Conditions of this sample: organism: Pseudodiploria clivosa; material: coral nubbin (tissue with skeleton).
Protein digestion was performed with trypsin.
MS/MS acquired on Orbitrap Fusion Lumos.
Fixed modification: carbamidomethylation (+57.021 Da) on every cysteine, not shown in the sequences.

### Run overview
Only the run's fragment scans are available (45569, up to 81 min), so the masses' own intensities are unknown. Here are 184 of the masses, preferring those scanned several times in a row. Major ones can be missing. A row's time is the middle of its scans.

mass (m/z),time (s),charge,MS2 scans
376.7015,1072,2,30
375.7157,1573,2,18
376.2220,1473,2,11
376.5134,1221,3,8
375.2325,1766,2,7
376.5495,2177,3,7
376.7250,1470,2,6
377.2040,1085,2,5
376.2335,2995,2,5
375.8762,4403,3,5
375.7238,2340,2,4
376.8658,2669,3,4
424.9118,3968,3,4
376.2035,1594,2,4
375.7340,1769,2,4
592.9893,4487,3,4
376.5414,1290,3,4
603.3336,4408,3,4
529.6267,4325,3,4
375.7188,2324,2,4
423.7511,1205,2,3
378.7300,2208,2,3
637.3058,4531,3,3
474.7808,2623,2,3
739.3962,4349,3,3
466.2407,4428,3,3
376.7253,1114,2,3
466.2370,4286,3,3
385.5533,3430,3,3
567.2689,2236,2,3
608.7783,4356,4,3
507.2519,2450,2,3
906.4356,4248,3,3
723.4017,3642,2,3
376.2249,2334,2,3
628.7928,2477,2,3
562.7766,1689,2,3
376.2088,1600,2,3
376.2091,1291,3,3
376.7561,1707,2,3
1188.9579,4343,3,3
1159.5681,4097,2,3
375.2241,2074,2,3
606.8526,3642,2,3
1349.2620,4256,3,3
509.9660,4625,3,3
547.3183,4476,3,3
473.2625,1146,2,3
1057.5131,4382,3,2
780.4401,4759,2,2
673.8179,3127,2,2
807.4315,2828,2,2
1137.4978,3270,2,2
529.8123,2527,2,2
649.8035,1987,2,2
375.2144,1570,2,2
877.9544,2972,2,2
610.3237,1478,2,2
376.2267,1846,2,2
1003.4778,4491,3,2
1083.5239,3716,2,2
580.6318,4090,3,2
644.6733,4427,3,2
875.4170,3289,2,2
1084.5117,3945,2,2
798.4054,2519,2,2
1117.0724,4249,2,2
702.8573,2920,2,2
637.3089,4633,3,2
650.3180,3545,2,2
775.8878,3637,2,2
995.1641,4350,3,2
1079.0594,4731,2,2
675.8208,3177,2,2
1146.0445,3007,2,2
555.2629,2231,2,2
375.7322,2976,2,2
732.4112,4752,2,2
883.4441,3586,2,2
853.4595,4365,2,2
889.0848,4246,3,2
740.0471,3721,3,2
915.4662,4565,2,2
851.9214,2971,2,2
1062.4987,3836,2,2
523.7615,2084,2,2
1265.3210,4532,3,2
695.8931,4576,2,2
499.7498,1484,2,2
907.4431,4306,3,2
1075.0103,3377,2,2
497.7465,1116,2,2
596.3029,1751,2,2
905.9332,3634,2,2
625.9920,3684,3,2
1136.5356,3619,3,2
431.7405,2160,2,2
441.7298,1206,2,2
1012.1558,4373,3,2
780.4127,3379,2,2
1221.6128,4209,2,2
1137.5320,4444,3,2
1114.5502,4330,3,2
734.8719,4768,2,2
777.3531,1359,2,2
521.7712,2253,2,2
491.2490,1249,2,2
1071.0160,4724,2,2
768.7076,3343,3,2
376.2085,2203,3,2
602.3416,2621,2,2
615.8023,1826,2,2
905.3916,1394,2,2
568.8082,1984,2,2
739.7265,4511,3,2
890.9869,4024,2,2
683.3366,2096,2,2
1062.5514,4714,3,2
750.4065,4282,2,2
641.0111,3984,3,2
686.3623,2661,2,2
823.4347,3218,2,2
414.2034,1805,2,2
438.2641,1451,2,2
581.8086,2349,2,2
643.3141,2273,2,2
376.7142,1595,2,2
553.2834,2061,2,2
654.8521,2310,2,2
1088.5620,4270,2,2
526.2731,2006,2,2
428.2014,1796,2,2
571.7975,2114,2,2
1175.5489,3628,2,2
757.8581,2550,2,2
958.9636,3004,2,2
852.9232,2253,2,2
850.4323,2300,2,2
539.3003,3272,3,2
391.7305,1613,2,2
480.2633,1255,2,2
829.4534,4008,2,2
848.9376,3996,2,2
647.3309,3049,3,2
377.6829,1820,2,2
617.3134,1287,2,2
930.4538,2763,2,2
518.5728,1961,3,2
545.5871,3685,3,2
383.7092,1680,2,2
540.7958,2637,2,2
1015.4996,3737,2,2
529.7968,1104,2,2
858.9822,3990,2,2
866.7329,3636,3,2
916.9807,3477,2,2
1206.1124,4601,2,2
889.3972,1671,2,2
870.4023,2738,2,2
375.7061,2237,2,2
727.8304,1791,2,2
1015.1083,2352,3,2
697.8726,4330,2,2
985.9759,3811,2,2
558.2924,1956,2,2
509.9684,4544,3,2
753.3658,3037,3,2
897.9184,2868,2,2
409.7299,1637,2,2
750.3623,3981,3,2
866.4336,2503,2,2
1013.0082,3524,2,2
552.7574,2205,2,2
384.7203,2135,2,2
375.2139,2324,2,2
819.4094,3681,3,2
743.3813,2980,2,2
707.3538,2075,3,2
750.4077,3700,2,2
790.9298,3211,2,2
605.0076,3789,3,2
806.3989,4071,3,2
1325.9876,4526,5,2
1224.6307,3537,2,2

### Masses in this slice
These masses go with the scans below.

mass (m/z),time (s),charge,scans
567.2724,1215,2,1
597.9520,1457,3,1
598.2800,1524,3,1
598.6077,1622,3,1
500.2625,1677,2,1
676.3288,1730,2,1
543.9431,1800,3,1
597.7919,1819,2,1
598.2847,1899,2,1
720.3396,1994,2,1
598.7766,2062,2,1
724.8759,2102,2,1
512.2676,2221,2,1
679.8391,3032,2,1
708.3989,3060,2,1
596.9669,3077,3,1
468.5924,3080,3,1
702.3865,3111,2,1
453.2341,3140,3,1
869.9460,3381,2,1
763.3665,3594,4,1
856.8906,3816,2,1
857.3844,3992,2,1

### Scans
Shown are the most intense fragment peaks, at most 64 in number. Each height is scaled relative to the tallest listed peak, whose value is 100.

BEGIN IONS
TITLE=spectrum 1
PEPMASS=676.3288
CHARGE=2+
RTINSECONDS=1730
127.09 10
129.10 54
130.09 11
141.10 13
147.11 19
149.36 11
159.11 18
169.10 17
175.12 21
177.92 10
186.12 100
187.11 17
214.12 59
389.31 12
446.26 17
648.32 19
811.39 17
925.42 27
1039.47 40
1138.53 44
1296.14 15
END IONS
Best hit: NVVNNYSN(+0.98)AEVK (0.98)
Assigned peaks:
- y1 +K, 147.11
- y4 +AEV, 446.26
- y6 +SN(+0.98), 648.32
- y7 +Y, 811.39
- y8 +N, 925.42
- y9 +N, 1039.47
- y10 +V, 1138.53
- b2 +NV, 214.12
- y1-H2O, 129.10
- y1-NH3, 130.09
- a2, 186.12

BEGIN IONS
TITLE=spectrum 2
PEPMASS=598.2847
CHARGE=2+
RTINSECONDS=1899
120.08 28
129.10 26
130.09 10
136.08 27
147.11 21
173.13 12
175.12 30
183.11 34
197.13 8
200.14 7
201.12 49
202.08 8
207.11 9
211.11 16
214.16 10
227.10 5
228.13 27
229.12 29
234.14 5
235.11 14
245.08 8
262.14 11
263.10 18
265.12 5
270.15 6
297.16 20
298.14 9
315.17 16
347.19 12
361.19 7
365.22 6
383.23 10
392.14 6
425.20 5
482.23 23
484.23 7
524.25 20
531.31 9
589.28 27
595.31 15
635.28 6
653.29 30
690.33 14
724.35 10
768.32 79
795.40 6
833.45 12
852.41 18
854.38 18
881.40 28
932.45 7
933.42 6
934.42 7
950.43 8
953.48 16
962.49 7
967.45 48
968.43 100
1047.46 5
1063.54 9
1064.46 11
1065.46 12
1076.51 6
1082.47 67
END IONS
Best hit: INSIDEYAN(+0.98)R (0.98)
Assigned peaks:
- y1 +R, 175.12
- y3 +AN(+0.98), 361.19
- y4 +Y, 524.25
- y5 +E, 653.29
- y6 +D, 768.32
- y7 +I, 881.40
- y8 +S, 968.43
- y9 +N, 1082.47
- b2 +IN, 228.13
- b3 +S, 315.17
- y5-H2O, 635.28
- y8-H2O, 950.43
- y9-H2O, 1064.46
- y9-NH3, 1065.46
- b2-NH3, 211.11
- b3-H2O, 297.16
- b3-NH3, 298.14
- a2, 200.14
- internal-SI-CO, 173.13
- internal-SI-H2O, 183.11
- internal-SI, 201.12
- internal-NS, 202.08
- internal-YA-CO, 207.11
- internal-ID, 229.12
- internal-YA, 235.11
- internal-DE, 245.08
- imm. Y, 136.08

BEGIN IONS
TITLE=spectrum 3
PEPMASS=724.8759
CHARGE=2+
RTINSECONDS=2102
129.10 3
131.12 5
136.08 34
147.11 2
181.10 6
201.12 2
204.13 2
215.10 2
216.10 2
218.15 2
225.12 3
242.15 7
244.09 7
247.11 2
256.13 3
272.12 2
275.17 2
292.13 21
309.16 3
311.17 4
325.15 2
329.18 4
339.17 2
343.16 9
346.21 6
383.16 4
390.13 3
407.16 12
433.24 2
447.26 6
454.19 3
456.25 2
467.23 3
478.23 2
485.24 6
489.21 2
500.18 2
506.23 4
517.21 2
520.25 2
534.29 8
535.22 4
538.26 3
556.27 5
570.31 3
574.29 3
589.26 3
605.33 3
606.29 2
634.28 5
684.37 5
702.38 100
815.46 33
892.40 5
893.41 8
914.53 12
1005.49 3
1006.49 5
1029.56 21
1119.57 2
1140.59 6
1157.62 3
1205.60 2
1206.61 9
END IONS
Best hit: GAYQN(+0.98)VIPASTGAAK (0.99)
Assigned peaks:
- y1 +K, 147.11
- y2 +A, 218.15
- y4 +GA, 346.21
- y5 +T, 447.26
- y6 +S, 534.29
- y7 +A, 605.33
- y8 +P, 702.38
- y9 +I, 815.46
- y10 +V, 914.53
- y11 +N(+0.98), 1029.56
- y12 +Q, 1157.62
- b3 +GAY, 292.13
- b5 +QN(+0.98), 535.22
- b6 +V, 634.28
- y1-H2O, 129.10
- y2-NH3, 201.12
- y4-NH3, 329.18
- y8-H2O, 684.37
- y12-NH3, 1140.59
- y12-H2O^2, 570.31
- b5-H2O, 517.21
- a6, 606.29
- internal-N(+0.98)V, 215.10
- internal-QN(+0.98)-CO, 216.10
- internal-QN(+0.98), 244.09
- internal-PAS, 256.13
- internal-QN(+0.98)V, 343.16
- internal-YQN(+0.98), 407.16
- internal-QN(+0.98)VI, 456.25
- internal-PASTGA, 485.24
- internal-YQN(+0.98)V, 506.23
- imm. Y, 136.08

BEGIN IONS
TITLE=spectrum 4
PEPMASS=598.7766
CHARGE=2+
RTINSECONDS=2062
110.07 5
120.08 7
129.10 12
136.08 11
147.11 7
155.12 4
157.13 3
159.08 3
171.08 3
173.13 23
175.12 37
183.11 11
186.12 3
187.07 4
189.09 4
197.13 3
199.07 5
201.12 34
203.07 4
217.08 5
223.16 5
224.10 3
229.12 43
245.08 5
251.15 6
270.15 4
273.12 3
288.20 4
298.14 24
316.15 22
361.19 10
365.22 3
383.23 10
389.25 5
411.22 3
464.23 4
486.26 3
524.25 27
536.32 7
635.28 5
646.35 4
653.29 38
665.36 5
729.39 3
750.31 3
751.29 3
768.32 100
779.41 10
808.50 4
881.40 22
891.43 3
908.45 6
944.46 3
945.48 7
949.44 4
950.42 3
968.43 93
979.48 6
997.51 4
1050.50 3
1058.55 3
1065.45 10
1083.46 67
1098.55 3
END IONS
Against scan 2, the neutral mass is about 0.98 Da heavier. The peaks in common include scan 2's y1, y3, y4, y5, y6, y7 and y8. Shifted by that mass: scan 2's b2 to 229.12, b3 to 316.15, y9 to 1083.46.
Best hit: IN(+0.98)SIDEYAN(+0.98)R (0.99)
Assigned peaks:
- y1 +R, 175.12
- y3 +AN(+0.98), 361.19
- y4 +Y, 524.25
- y5 +E, 653.29
- y6 +D, 768.32
- y7 +I, 881.40
- y8 +S, 968.43
- y9 +N(+0.98), 1083.46
- b2 +IN(+0.98), 229.12
- b3 +S, 316.15
- y2-NH3, 273.12
- y5-H2O, 635.28
- y6-H2O, 750.31
- y6-NH3, 751.29
- y8-H2O, 950.42
- y9-H2O, 1065.45
- b3-H2O, 298.14
- b4-H2O, 411.22
- a2, 201.12
- internal-AN(+0.98)-CO, 159.08
- internal-AN(+0.98), 187.07
- internal-N(+0.98)S, 203.07
- internal-DE-CO, 217.08
- internal-DE, 245.08
- imm. Y, 136.08

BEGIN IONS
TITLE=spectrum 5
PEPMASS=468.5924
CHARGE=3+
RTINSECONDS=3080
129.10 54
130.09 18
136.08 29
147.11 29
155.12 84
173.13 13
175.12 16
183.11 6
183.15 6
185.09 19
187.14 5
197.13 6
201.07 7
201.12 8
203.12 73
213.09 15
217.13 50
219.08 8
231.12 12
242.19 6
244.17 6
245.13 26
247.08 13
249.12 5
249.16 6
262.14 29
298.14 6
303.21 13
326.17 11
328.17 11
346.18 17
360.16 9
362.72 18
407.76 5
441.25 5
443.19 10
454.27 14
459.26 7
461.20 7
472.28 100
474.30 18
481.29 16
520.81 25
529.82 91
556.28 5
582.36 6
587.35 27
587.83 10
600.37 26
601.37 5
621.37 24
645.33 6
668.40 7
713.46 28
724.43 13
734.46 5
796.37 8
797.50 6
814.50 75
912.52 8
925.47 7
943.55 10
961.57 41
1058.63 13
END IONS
Best hit: not identified

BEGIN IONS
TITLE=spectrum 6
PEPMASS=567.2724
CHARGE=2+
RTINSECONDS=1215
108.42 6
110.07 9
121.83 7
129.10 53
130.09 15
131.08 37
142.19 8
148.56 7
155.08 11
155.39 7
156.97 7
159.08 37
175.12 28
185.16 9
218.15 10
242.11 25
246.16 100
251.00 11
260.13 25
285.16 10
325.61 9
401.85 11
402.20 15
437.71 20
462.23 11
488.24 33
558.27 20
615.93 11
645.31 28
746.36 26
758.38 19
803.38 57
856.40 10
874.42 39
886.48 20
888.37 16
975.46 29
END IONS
Best hit: SATAGTHFN(+0.98)AR (0.99)
Assigned peaks:
- y1 +R, 175.12
- y2 +A, 246.16
- y5 +HFN(+0.98), 645.31
- y6 +T, 746.36
- y7 +G, 803.38
- y7^2, 402.20
- y8 +A, 874.42
- y8^2, 437.71
- y9 +T, 975.46
- y9^2, 488.24
- b2 +SA, 159.08
- b3 +T, 260.13
- y8-H2O, 856.40
- b3-H2O, 242.11
- a2, 131.08
- precursor-H2O^2, 558.27
- imm. H, 110.07

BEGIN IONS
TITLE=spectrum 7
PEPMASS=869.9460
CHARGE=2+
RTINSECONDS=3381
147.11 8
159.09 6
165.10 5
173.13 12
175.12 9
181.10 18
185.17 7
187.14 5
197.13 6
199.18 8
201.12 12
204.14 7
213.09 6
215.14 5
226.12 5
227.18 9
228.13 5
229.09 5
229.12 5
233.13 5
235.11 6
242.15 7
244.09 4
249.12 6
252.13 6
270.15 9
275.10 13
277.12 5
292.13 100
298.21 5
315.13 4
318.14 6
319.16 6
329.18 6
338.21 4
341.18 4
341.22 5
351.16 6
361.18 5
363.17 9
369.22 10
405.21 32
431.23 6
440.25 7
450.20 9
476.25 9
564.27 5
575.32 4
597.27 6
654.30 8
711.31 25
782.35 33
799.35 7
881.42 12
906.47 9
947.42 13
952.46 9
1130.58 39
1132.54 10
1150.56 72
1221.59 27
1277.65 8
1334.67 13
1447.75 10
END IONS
Best hit: YQILAPTAVAGGFMDGK (0.99)
Assigned peaks:
- y1 +K, 147.11
- y2 +G, 204.14
- y3 +D, 319.16
- y4 +M, 450.20
- y5 +F, 597.27
- y6 +G, 654.30
- y7 +G, 711.31
- y8 +A, 782.35
- y9 +V, 881.42
- y10 +A, 952.46
- y12 +PT, 1150.56
- y13 +A, 1221.59
- y14 +L, 1334.67
- y15 +I, 1447.75
- b2 +YQ, 292.13
- b3 +I, 405.21
- y12-H2O, 1132.54
- b2-NH3, 275.10
- internal-IL-CO, 199.18
- internal-IL, 227.18
- internal-VAG, 228.13
- internal-QI, 242.15
- internal-APT-H2O, 252.13
- internal-APT, 270.15
- internal-ILA, 298.21
- internal-APTA, 341.18
- internal-PTAV, 369.22
- internal-PTAVA, 440.25

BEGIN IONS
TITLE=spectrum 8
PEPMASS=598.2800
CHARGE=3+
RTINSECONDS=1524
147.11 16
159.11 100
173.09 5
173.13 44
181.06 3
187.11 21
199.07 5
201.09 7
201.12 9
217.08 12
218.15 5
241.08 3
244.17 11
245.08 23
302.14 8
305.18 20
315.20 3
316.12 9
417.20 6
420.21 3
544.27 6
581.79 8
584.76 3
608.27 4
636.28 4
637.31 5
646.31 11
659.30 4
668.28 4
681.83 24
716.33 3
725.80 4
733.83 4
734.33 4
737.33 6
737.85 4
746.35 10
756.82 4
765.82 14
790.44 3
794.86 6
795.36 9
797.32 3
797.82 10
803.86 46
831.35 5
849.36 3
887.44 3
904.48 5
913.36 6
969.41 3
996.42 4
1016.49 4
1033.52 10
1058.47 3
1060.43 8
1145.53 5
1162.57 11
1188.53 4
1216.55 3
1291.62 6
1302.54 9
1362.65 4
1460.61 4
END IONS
Best hit: SVDEAEEENTRLN(+0.98)ASK (0.98)
Assigned peaks:
- y1 +K, 147.11
- y3 +AS, 305.18
- y4 +N(+0.98), 420.21
- y7 +TRL, 790.44
- y8 +N, 904.48
- y9 +E, 1033.52
- y10 +E, 1162.57
- y10^2, 581.79
- y11 +E, 1291.62
- y11^2, 646.31
- y12 +A, 1362.65
- y12^2, 681.83
- y13^2 +E, 746.35
- y14^2 +D, 803.86
- b2 +SV, 187.11
- b3 +D, 302.14
- y11-H2O^2, 637.31
- y13-NH3^2, 737.85
- y14-H2O^2, 794.86
- y14-NH3^2, 795.36
- a2, 159.11
- internal-EA-CO, 173.09
- internal-EA, 201.09
- internal-DE-CO, 217.08
- internal-DE, 245.08
- internal-DEA, 316.12

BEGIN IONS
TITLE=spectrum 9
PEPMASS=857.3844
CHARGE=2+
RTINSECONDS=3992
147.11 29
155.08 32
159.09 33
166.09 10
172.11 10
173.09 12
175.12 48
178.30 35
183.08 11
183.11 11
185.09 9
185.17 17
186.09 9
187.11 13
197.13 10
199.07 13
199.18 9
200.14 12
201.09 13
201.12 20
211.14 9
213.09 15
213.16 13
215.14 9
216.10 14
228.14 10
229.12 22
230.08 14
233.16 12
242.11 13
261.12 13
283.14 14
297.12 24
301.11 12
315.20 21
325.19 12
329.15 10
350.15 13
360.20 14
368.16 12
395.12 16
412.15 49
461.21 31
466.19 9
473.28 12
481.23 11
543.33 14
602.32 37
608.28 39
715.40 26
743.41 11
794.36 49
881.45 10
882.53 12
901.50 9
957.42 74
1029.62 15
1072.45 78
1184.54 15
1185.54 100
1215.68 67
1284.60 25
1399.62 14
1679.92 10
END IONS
Best hit: EANDVLN(+0.98)YWFGGGDR (0.99)
Assigned peaks:
- y1 +R, 175.12
- y5, 461.21
- y6 +F, 608.28
- y7 +W, 794.36
- y8 +Y, 957.42
- y9 +N(+0.98), 1072.45
- y10 +L, 1185.54
- y11 +V, 1284.60
- y12 +D, 1399.62
- b2 +EA, 201.09
- b2-H2O, 183.08
- b3-H2O, 297.12
- b4-H2O, 412.15
- a2, 173.09
- internal-VL-CO, 185.17
- internal-AN, 186.09
- internal-LN(+0.98)-CO, 201.12
- internal-VL, 213.16
- internal-LN(+0.98), 229.12
- internal-ND, 230.08
- internal-AND, 301.11
- internal-NDV, 329.15
- imm. W, 159.09

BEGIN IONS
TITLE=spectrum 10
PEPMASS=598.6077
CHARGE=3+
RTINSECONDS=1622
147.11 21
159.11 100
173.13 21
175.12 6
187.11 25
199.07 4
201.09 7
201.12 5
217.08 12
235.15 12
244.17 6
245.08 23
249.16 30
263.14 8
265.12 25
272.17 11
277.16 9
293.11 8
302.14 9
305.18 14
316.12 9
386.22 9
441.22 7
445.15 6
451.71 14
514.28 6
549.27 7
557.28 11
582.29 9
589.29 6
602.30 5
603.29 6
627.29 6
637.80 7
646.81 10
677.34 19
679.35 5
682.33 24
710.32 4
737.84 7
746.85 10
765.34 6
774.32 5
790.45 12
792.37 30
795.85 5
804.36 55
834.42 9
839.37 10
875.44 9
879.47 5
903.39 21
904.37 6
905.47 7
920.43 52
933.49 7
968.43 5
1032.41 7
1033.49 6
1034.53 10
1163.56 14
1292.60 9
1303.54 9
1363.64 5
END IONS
Relative to scan 8, this peptide measures about 0.98 Da heavier. Recurring here: scan 8's b2, b3, y1, y3 and y7. Shifted by that mass, divided by the ion's charge: scan 8's y8 to 905.47, y9 to 1034.53, y10 to 1163.56, y10^2 to 582.29, y11 to 1292.60.
Best hit: SVDEAEEEN(+0.98)TRLN(+0.98)ASK (0.99)
Assigned peaks:
- y1 +K, 147.11
- y3 +AS, 305.18
- y7, 790.45
- y8 +N(+0.98), 905.47
- y9 +E, 1034.53
- y10 +E, 1163.56
- y10^2, 582.29
- y11 +E, 1292.60
- y11^2, 646.81
- y12 +A, 1363.64
- y12^2, 682.33
- y13^2 +E, 746.85
- y14^2 +D, 804.36
- b2 +SV, 187.11
- b3 +D, 302.14
- y11-H2O^2, 637.80
- y13-H2O^2, 737.84
- y14-NH3^2, 795.85
- a2, 159.11
- internal-N(+0.98)T-H2O, 199.07
- internal-EA, 201.09
- internal-N(+0.98)T, 217.08
- internal-DE, 245.08
- internal-DEA, 316.12

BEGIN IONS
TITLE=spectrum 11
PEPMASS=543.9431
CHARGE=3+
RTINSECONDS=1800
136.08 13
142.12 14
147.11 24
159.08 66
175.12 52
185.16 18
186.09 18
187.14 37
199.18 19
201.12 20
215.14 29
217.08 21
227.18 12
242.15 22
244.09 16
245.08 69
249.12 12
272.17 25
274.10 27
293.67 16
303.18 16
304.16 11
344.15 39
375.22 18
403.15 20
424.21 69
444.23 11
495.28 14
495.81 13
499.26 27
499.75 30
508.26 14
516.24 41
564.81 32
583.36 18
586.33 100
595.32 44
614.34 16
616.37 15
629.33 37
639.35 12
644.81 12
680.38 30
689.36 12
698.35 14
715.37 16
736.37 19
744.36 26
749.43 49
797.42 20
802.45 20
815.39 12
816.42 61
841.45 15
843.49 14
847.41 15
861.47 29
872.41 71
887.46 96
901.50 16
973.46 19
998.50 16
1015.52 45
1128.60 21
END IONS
Best hit: no confident match

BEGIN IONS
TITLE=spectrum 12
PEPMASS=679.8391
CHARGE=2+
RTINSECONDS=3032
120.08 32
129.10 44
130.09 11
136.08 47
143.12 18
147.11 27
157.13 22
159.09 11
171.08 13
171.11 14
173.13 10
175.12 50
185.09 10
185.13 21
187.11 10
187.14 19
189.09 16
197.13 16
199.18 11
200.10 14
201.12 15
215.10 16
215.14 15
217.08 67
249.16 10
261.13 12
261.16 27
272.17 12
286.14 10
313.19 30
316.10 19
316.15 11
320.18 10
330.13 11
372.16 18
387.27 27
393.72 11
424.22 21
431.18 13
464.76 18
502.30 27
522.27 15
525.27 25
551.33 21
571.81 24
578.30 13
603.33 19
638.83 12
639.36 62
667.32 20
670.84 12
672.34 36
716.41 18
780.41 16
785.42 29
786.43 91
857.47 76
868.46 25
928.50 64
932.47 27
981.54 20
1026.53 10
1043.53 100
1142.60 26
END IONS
Best hit: TN(+0.98)VDAAFHN(+0.98)LVR (0.98)
Assigned peaks:
- y1 +R, 175.12
- y3 +LV, 387.27
- y4 +N(+0.98), 502.30
- y5 +H, 639.36
- y6 +F, 786.43
- y6^2, 393.72
- y7 +A, 857.47
- y8 +A, 928.50
- y8^2, 464.76
- y9 +D, 1043.53
- y9^2, 522.27
- y10 +V, 1142.60
- y10^2, 571.81
- b2 +TN(+0.98), 217.08
- b3 +V, 316.15
- b4 +D, 431.18
- a2, 189.09
- precursor-H2O^2, 670.84
- internal-N(+0.98)V-CO, 187.11
- internal-N(+0.98)V, 215.10
- internal-VDA, 286.14
- internal-N(+0.98)VD, 330.13
- imm. F, 120.08

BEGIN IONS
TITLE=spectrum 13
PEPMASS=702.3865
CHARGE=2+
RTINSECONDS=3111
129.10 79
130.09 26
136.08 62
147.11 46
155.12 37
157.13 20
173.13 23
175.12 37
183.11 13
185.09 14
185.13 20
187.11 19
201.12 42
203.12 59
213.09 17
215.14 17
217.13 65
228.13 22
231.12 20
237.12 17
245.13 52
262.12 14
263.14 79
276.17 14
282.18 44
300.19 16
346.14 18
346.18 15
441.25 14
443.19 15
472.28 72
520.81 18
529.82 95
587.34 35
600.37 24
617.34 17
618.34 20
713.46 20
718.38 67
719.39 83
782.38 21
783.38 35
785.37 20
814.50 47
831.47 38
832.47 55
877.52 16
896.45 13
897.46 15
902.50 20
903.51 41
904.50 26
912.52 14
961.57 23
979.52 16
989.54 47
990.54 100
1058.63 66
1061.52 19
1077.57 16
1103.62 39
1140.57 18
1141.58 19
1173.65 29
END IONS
Best hit: no confident match

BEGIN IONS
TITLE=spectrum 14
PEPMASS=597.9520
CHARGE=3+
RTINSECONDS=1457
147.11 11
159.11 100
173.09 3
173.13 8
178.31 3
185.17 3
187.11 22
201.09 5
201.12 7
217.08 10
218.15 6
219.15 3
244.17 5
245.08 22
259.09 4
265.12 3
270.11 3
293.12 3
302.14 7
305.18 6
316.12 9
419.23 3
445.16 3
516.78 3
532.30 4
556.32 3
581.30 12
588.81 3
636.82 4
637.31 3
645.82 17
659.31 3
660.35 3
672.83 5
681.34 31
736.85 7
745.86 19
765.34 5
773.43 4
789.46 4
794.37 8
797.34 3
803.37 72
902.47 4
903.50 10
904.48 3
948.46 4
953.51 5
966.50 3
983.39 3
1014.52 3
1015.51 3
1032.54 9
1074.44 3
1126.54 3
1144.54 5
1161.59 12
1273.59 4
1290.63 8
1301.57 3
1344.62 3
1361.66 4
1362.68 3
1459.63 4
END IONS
Against scan 8, this peptide measures about 0.98 Da lighter. The peaks in common include that scan's b2, b3, y1 and y3. Moved by the same mass: that scan's y4 to 419.23, y7 to 789.46, y8 to 903.50, y9 to 1032.54, y10 to 1161.59.
Best hit: SVDEAEEENTRLNASK (0.98)
Assigned peaks:
- y1 +K, 147.11
- y3 +AS, 305.18
- y4 +N, 419.23
- y7 +TRL, 789.46
- y8 +N, 903.50
- y9 +E, 1032.54
- y9^2, 516.78
- y10 +E, 1161.59
- y10^2, 581.30
- y11 +E, 1290.63
- y11^2, 645.82
- y12 +A, 1361.66
- y12^2, 681.34
- y13^2 +E, 745.86
- y14^2 +D, 803.37
- b2 +SV, 187.11
- b3 +D, 302.14
- y11-H2O^2, 636.82
- y12-NH3^2, 672.83
- y13-H2O^2, 736.85
- y14-H2O^2, 794.37
- a2, 159.11
- internal-EA-CO, 173.09
- internal-EA, 201.09
- internal-DE-CO, 217.08
- internal-DE, 245.08
- internal-EE, 259.09
- internal-DEA, 316.12
- internal-DEAE, 445.16

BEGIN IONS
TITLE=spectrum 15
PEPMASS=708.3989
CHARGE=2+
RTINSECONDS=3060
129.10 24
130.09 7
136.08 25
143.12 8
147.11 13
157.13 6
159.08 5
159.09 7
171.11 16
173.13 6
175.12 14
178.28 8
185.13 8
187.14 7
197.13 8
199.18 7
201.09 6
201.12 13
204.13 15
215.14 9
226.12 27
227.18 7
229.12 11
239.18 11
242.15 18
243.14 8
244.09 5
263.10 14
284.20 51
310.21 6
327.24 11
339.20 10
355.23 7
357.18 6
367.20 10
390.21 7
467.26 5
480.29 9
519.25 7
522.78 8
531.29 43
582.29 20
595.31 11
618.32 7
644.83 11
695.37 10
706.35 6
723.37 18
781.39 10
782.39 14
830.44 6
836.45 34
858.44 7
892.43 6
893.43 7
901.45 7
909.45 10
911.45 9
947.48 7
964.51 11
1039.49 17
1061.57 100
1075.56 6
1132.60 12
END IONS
Best hit: LGLAPQIQDLYGK (0.99)
Assigned peaks:
- y1 +K, 147.11
- y2 +G, 204.13
- y3 +Y, 367.20
- y4 +L, 480.29
- y5 +D, 595.31
- y6 +Q, 723.37
- y7 +I, 836.45
- y8 +Q, 964.51
- y9 +P, 1061.57
- y9^2, 531.29
- y10 +A, 1132.60
- b2 +LG, 171.11
- b3 +L, 284.20
- b4 +A, 355.23
- y1-H2O, 129.10
- y1-NH3, 130.09
- y6-NH3, 706.35
- y8-NH3, 947.48
- y9-NH3^2, 522.78
- a2, 143.12
- a4, 327.24
- internal-LA-CO, 157.13
- internal-LA, 185.13
- internal-DL-CO, 201.12
- internal-PQ, 226.12
- internal-DL, 229.12
- internal-QI, 242.15
- internal-QD, 244.09
- internal-PQI, 339.20
- internal-IQD, 357.18
- internal-PQIQ, 467.26
- internal-PQIQD, 582.29
- internal-PQIQDL, 695.37
- imm. Y, 136.08

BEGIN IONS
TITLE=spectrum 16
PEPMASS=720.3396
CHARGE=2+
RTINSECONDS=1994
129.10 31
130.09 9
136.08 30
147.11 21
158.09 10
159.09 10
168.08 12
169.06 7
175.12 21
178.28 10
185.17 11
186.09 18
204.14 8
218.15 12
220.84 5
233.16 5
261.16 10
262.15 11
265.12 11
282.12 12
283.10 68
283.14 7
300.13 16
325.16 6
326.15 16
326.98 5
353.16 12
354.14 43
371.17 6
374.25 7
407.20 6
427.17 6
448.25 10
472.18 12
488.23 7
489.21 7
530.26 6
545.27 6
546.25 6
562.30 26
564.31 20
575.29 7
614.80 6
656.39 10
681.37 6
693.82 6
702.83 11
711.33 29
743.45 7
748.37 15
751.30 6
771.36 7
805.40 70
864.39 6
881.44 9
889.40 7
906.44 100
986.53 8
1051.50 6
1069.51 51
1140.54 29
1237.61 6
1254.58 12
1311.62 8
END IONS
Best hit: QGNAYTGWNSVSR (0.99)
Assigned peaks:
- y1 +R, 175.12
- y2 +S, 262.15
- y4 +SV, 448.25
- y5 +N, 562.30
- y6 +W, 748.37
- y7 +G, 805.40
- y8 +T, 906.44
- y9 +Y, 1069.51
- y10 +A, 1140.54
- y11 +N, 1254.58
- y12 +G, 1311.62
- b2 +QG, 186.09
- b3 +N, 300.13
- b4 +A, 371.17
- y5-NH3, 545.27
- y9-H2O, 1051.50
- b2-H2O, 168.08
- b2-NH3, 169.06
- b3-H2O, 282.12
- b3-NH3, 283.10
- b4-H2O, 353.16
- b4-NH3, 354.14
- a2, 158.09
- precursor-H2O^2, 711.33
- internal-YT, 265.12
- imm. Y, 136.08
- imm. W, 159.09

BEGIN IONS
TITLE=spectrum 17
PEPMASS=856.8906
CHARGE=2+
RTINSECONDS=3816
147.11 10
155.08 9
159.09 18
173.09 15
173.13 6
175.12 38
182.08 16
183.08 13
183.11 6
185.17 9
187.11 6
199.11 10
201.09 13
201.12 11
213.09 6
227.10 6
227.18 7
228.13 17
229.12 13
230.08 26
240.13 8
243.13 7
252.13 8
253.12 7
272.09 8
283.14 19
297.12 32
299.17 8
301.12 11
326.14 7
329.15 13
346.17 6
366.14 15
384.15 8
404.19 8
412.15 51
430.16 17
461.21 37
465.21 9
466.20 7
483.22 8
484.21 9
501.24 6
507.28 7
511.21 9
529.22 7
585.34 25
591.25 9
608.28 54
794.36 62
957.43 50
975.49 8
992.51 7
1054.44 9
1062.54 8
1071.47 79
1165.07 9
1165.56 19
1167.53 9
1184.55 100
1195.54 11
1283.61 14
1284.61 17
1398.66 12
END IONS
Compared with scan 9, the neutral mass is about 0.99 Da lighter. Shared peaks include that scan's b2, y1, y5, y6, y7 and y8. Moved by the same mass: scan 9's y9 to 1071.47, y10 to 1184.55, y11 to 1283.61, y12 to 1398.66.
Best hit: EANDVLNYWFGGGDR (0.99)
Assigned peaks:
- y1 +R, 175.12
- y4 +GGD, 404.19
- y5 +G, 461.21
- y6 +F, 608.28
- y7 +W, 794.36
- y8 +Y, 957.43
- y9 +N, 1071.47
- y10 +L, 1184.55
- y11 +V, 1283.61
- y12 +D, 1398.66
- b2 +EA, 201.09
- b4 +ND, 430.16
- b5 +V, 529.22
- y6-NH3, 591.25
- y9-NH3, 1054.44
- y10-NH3, 1167.53
- b2-H2O, 183.08
- b3-H2O, 297.12
- b4-H2O, 412.15
- b5-H2O, 511.21
- a2, 173.09
- internal-LN, 228.13
- internal-ND, 230.08
- internal-AND, 301.12
- internal-NDV, 329.15
- imm. W, 159.09
- y11 M+1, 1284.61

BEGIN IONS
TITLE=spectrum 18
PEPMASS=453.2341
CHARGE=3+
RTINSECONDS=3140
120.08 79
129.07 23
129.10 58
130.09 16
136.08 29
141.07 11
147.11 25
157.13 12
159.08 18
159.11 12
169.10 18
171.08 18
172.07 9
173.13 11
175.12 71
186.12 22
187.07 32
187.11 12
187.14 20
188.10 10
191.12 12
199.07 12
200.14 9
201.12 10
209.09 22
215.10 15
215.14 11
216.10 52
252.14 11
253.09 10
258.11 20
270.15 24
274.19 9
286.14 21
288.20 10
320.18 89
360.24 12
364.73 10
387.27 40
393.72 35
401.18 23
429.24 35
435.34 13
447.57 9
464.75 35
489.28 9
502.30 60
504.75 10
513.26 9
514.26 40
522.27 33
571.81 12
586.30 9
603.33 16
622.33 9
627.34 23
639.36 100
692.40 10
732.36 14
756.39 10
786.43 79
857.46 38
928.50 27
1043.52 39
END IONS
Compared with scan 12, this peptide measures about 0.98 Da lighter. The peaks in common include scan 12's y6, y6^2, y7, y8, y8^2, y9, y9^2 and y10^2. Moved by the same mass: scan 12's b2 to 216.10.
Best hit: TNVDAAFHN(+0.98)LVR (0.99)
Assigned peaks:
- y1 +R, 175.12
- y2 +V, 274.19
- y3 +L, 387.27
- y4 +N(+0.98), 502.30
- y5 +H, 639.36
- y5^2, 320.18
- y6 +F, 786.43
- y6^2, 393.72
- y7 +A, 857.46
- y7^2, 429.24
- y8 +A, 928.50
- y8^2, 464.75
- y9 +D, 1043.52
- y9^2, 522.27
- y10^2 +V, 571.81
- b2 +TN, 216.10
- y5-NH3, 622.33
- y9-H2O^2, 513.26
- b2-NH3, 199.07
- a2, 188.10
- internal-DA-CO, 159.08
- internal-DA, 187.07
- internal-VD-CO, 187.11
- internal-VD, 215.10
- internal-HN(+0.98), 253.09
- internal-DAA, 258.11
- internal-VDA, 286.14
- imm. F, 120.08

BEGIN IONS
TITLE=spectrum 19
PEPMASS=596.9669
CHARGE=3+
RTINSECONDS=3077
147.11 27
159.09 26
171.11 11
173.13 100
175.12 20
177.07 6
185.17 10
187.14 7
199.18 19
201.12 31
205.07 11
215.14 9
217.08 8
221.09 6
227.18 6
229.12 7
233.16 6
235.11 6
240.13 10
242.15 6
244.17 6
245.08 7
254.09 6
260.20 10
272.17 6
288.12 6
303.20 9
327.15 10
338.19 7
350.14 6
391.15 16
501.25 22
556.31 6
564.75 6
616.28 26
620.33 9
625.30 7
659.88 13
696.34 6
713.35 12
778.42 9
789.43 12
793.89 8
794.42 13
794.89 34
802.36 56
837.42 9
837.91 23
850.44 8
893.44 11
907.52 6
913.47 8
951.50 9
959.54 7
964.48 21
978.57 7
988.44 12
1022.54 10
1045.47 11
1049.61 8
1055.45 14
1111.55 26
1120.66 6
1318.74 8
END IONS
Best hit: SIYGEKFADENFQLK (0.99)
Assigned peaks:
- y1 +K, 147.11
- y2 +L, 260.20
- y6, 778.42
- y7 +D, 893.44
- y8 +A, 964.48
- y9 +F, 1111.55
- y10^2 +K, 620.33
- y12^2 +GE, 713.35
- y13^2 +Y, 794.89
- b2 +SI, 201.12
- a2, 173.13
- internal-YGE, 350.14

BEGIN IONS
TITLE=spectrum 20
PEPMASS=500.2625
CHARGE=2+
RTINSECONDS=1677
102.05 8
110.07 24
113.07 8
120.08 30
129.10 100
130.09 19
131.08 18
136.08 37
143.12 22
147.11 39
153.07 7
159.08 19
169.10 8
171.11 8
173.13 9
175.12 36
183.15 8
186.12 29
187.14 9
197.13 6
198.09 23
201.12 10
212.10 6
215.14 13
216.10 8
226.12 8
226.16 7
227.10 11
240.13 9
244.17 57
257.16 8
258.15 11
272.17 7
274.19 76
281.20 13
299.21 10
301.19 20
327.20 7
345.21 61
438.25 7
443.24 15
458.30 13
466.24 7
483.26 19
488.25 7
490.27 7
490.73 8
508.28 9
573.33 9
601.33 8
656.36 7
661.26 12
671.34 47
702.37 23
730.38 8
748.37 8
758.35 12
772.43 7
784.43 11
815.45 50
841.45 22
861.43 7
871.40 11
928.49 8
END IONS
Best hit: ASGIYYTPK (0.99)
Assigned peaks:
- y1 +K, 147.11
- y2 +P, 244.17
- y3 +T, 345.21
- y4 +Y, 508.28
- y5 +Y, 671.34
- y6 +I, 784.43
- y7 +G, 841.45
- y8 +S, 928.49
- b2 +AS, 159.08
- b3 +G, 216.10
- y1-H2O, 129.10
- y1-NH3, 130.09
- y2-H2O, 226.16
- y3-H2O, 327.20
- y4-H2O, 490.27
- b3-H2O, 198.09
- a2, 131.08
- internal-SGI-H2O, 240.13
- internal-SGI, 258.15
- imm. Y, 136.08

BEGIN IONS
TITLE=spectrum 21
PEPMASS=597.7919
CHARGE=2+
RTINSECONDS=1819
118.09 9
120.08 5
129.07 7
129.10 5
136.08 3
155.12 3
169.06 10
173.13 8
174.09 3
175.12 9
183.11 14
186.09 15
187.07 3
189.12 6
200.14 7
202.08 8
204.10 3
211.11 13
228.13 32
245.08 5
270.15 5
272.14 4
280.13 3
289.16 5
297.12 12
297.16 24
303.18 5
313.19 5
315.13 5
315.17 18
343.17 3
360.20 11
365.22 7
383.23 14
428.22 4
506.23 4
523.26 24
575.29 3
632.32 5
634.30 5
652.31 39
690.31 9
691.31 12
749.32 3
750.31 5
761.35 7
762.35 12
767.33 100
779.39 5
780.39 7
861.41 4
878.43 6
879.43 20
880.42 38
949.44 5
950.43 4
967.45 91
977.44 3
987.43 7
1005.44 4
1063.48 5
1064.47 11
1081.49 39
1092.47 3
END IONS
Against scan 2, this peptide measures about 0.99 Da lighter. Recurring here: that scan's b2, b3 and y1. Moved by the same mass: that scan's y3 to 360.20, y4 to 523.26, y5 to 652.31, y6 to 767.33, y7 to 880.42.
Best hit: INSIDEYANR (0.99)
Assigned peaks:
- y1 +R, 175.12
- y2 +N, 289.16
- y3 +A, 360.20
- y4 +Y, 523.26
- y5 +E, 652.31
- y6 +D, 767.33
- y7 +I, 880.42
- y8 +S, 967.45
- y9 +N, 1081.49
- b2 +IN, 228.13
- b3 +S, 315.17
- y2-NH3, 272.14
- y3-NH3, 343.17
- y5-H2O, 634.30
- y6-H2O, 749.32
- y6-NH3, 750.31
- y8-H2O, 949.44
- y8-NH3, 950.43
- y9-H2O, 1063.48
- y9-NH3, 1064.47
- b2-NH3, 211.11
- b3-H2O, 297.16
- a2, 200.14
- internal-NS-CO, 174.09
- internal-AN, 186.09
- internal-NS, 202.08
- internal-DE, 245.08
- imm. Y, 136.08

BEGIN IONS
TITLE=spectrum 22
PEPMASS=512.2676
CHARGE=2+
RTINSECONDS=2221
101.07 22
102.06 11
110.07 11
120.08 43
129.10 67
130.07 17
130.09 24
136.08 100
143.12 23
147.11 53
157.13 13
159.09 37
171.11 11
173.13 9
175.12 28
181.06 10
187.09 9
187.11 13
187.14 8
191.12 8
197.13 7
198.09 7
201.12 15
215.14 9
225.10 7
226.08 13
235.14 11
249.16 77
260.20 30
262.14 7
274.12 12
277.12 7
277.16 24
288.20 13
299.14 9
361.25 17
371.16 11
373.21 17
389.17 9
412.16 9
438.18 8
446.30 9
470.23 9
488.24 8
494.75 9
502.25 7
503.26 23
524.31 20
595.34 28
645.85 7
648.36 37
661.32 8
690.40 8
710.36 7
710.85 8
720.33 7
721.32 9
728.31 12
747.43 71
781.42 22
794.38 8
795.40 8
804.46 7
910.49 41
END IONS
Best hit: QNWAYTLK (0.99)
Assigned peaks:
- y1 +K, 147.11
- y2 +L, 260.20
- y3 +T, 361.25
- y4 +Y, 524.31
- y5 +A, 595.34
- y6 +W, 781.42
- y1-H2O, 129.10
- y1-NH3, 130.09
- b2-H2O, 225.10
- b2-NH3, 226.08
- b3-NH3, 412.16
- a1, 101.07
- precursor-H2O^2, 503.26
- imm. Y, 136.08
- imm. W, 159.09

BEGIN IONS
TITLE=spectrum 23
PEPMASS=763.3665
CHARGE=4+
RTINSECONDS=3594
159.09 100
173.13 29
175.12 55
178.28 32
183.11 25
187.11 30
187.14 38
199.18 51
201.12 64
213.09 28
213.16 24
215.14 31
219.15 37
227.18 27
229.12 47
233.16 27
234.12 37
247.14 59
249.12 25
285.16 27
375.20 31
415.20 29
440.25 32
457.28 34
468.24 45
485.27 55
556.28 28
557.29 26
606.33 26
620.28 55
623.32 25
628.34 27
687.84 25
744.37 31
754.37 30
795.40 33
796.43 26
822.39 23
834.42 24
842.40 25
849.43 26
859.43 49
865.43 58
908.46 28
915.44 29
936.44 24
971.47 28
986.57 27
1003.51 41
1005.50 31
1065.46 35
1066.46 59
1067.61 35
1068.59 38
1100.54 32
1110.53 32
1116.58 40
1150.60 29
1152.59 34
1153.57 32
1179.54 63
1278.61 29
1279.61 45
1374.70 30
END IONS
Best hit: LKN(+0.98)AEADLDSM(+15.99)QETIEELEDGKADLQK (0.80)
Assigned peaks:
- y9, 1003.51
- y10 +L, 1116.58
- y11^2 +E, 623.32
- y12 +E, 1374.70
- y12^2, 687.84
- y13^2 +I, 744.37
- y15^2 +ET, 859.43
- b5, 557.29
- b6 +A, 628.34
- b9 +DLD, 971.47
- y4-H2O, 485.27

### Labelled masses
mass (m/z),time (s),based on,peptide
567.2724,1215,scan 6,SATAGTHFN(+0.98)AR
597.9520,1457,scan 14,SVDEAEEENTRLNASK
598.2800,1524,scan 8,SVDEAEEENTRLN(+0.98)ASK
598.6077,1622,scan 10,SVDEAEEEN(+0.98)TRLN(+0.98)ASK
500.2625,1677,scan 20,ASGIYYTPK
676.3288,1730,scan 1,NVVNNYSN(+0.98)AEVK
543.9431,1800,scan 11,no label
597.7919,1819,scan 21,INSIDEYANR
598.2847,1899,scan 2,INSIDEYAN(+0.98)R
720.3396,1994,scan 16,QGNAYTGWNSVSR
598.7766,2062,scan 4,IN(+0.98)SIDEYAN(+0.98)R
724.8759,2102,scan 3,GAYQN(+0.98)VIPASTGAAK
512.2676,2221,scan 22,QNWAYTLK
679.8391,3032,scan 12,TN(+0.98)VDAAFHN(+0.98)LVR
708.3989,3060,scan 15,LGLAPQIQDLYGK
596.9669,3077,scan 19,SIYGEKFADENFQLK
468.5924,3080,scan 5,no label
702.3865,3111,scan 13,no label
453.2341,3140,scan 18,TNVDAAFHN(+0.98)LVR
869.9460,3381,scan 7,YQILAPTAVAGGFMDGK
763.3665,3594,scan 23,LKN(+0.98)AEADLDSM(+15.99)QETIEELEDGKADLQK (uncertain)
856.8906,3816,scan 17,EANDVLNYWFGGGDR
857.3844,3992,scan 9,EANDVLN(+0.98)YWFGGGDR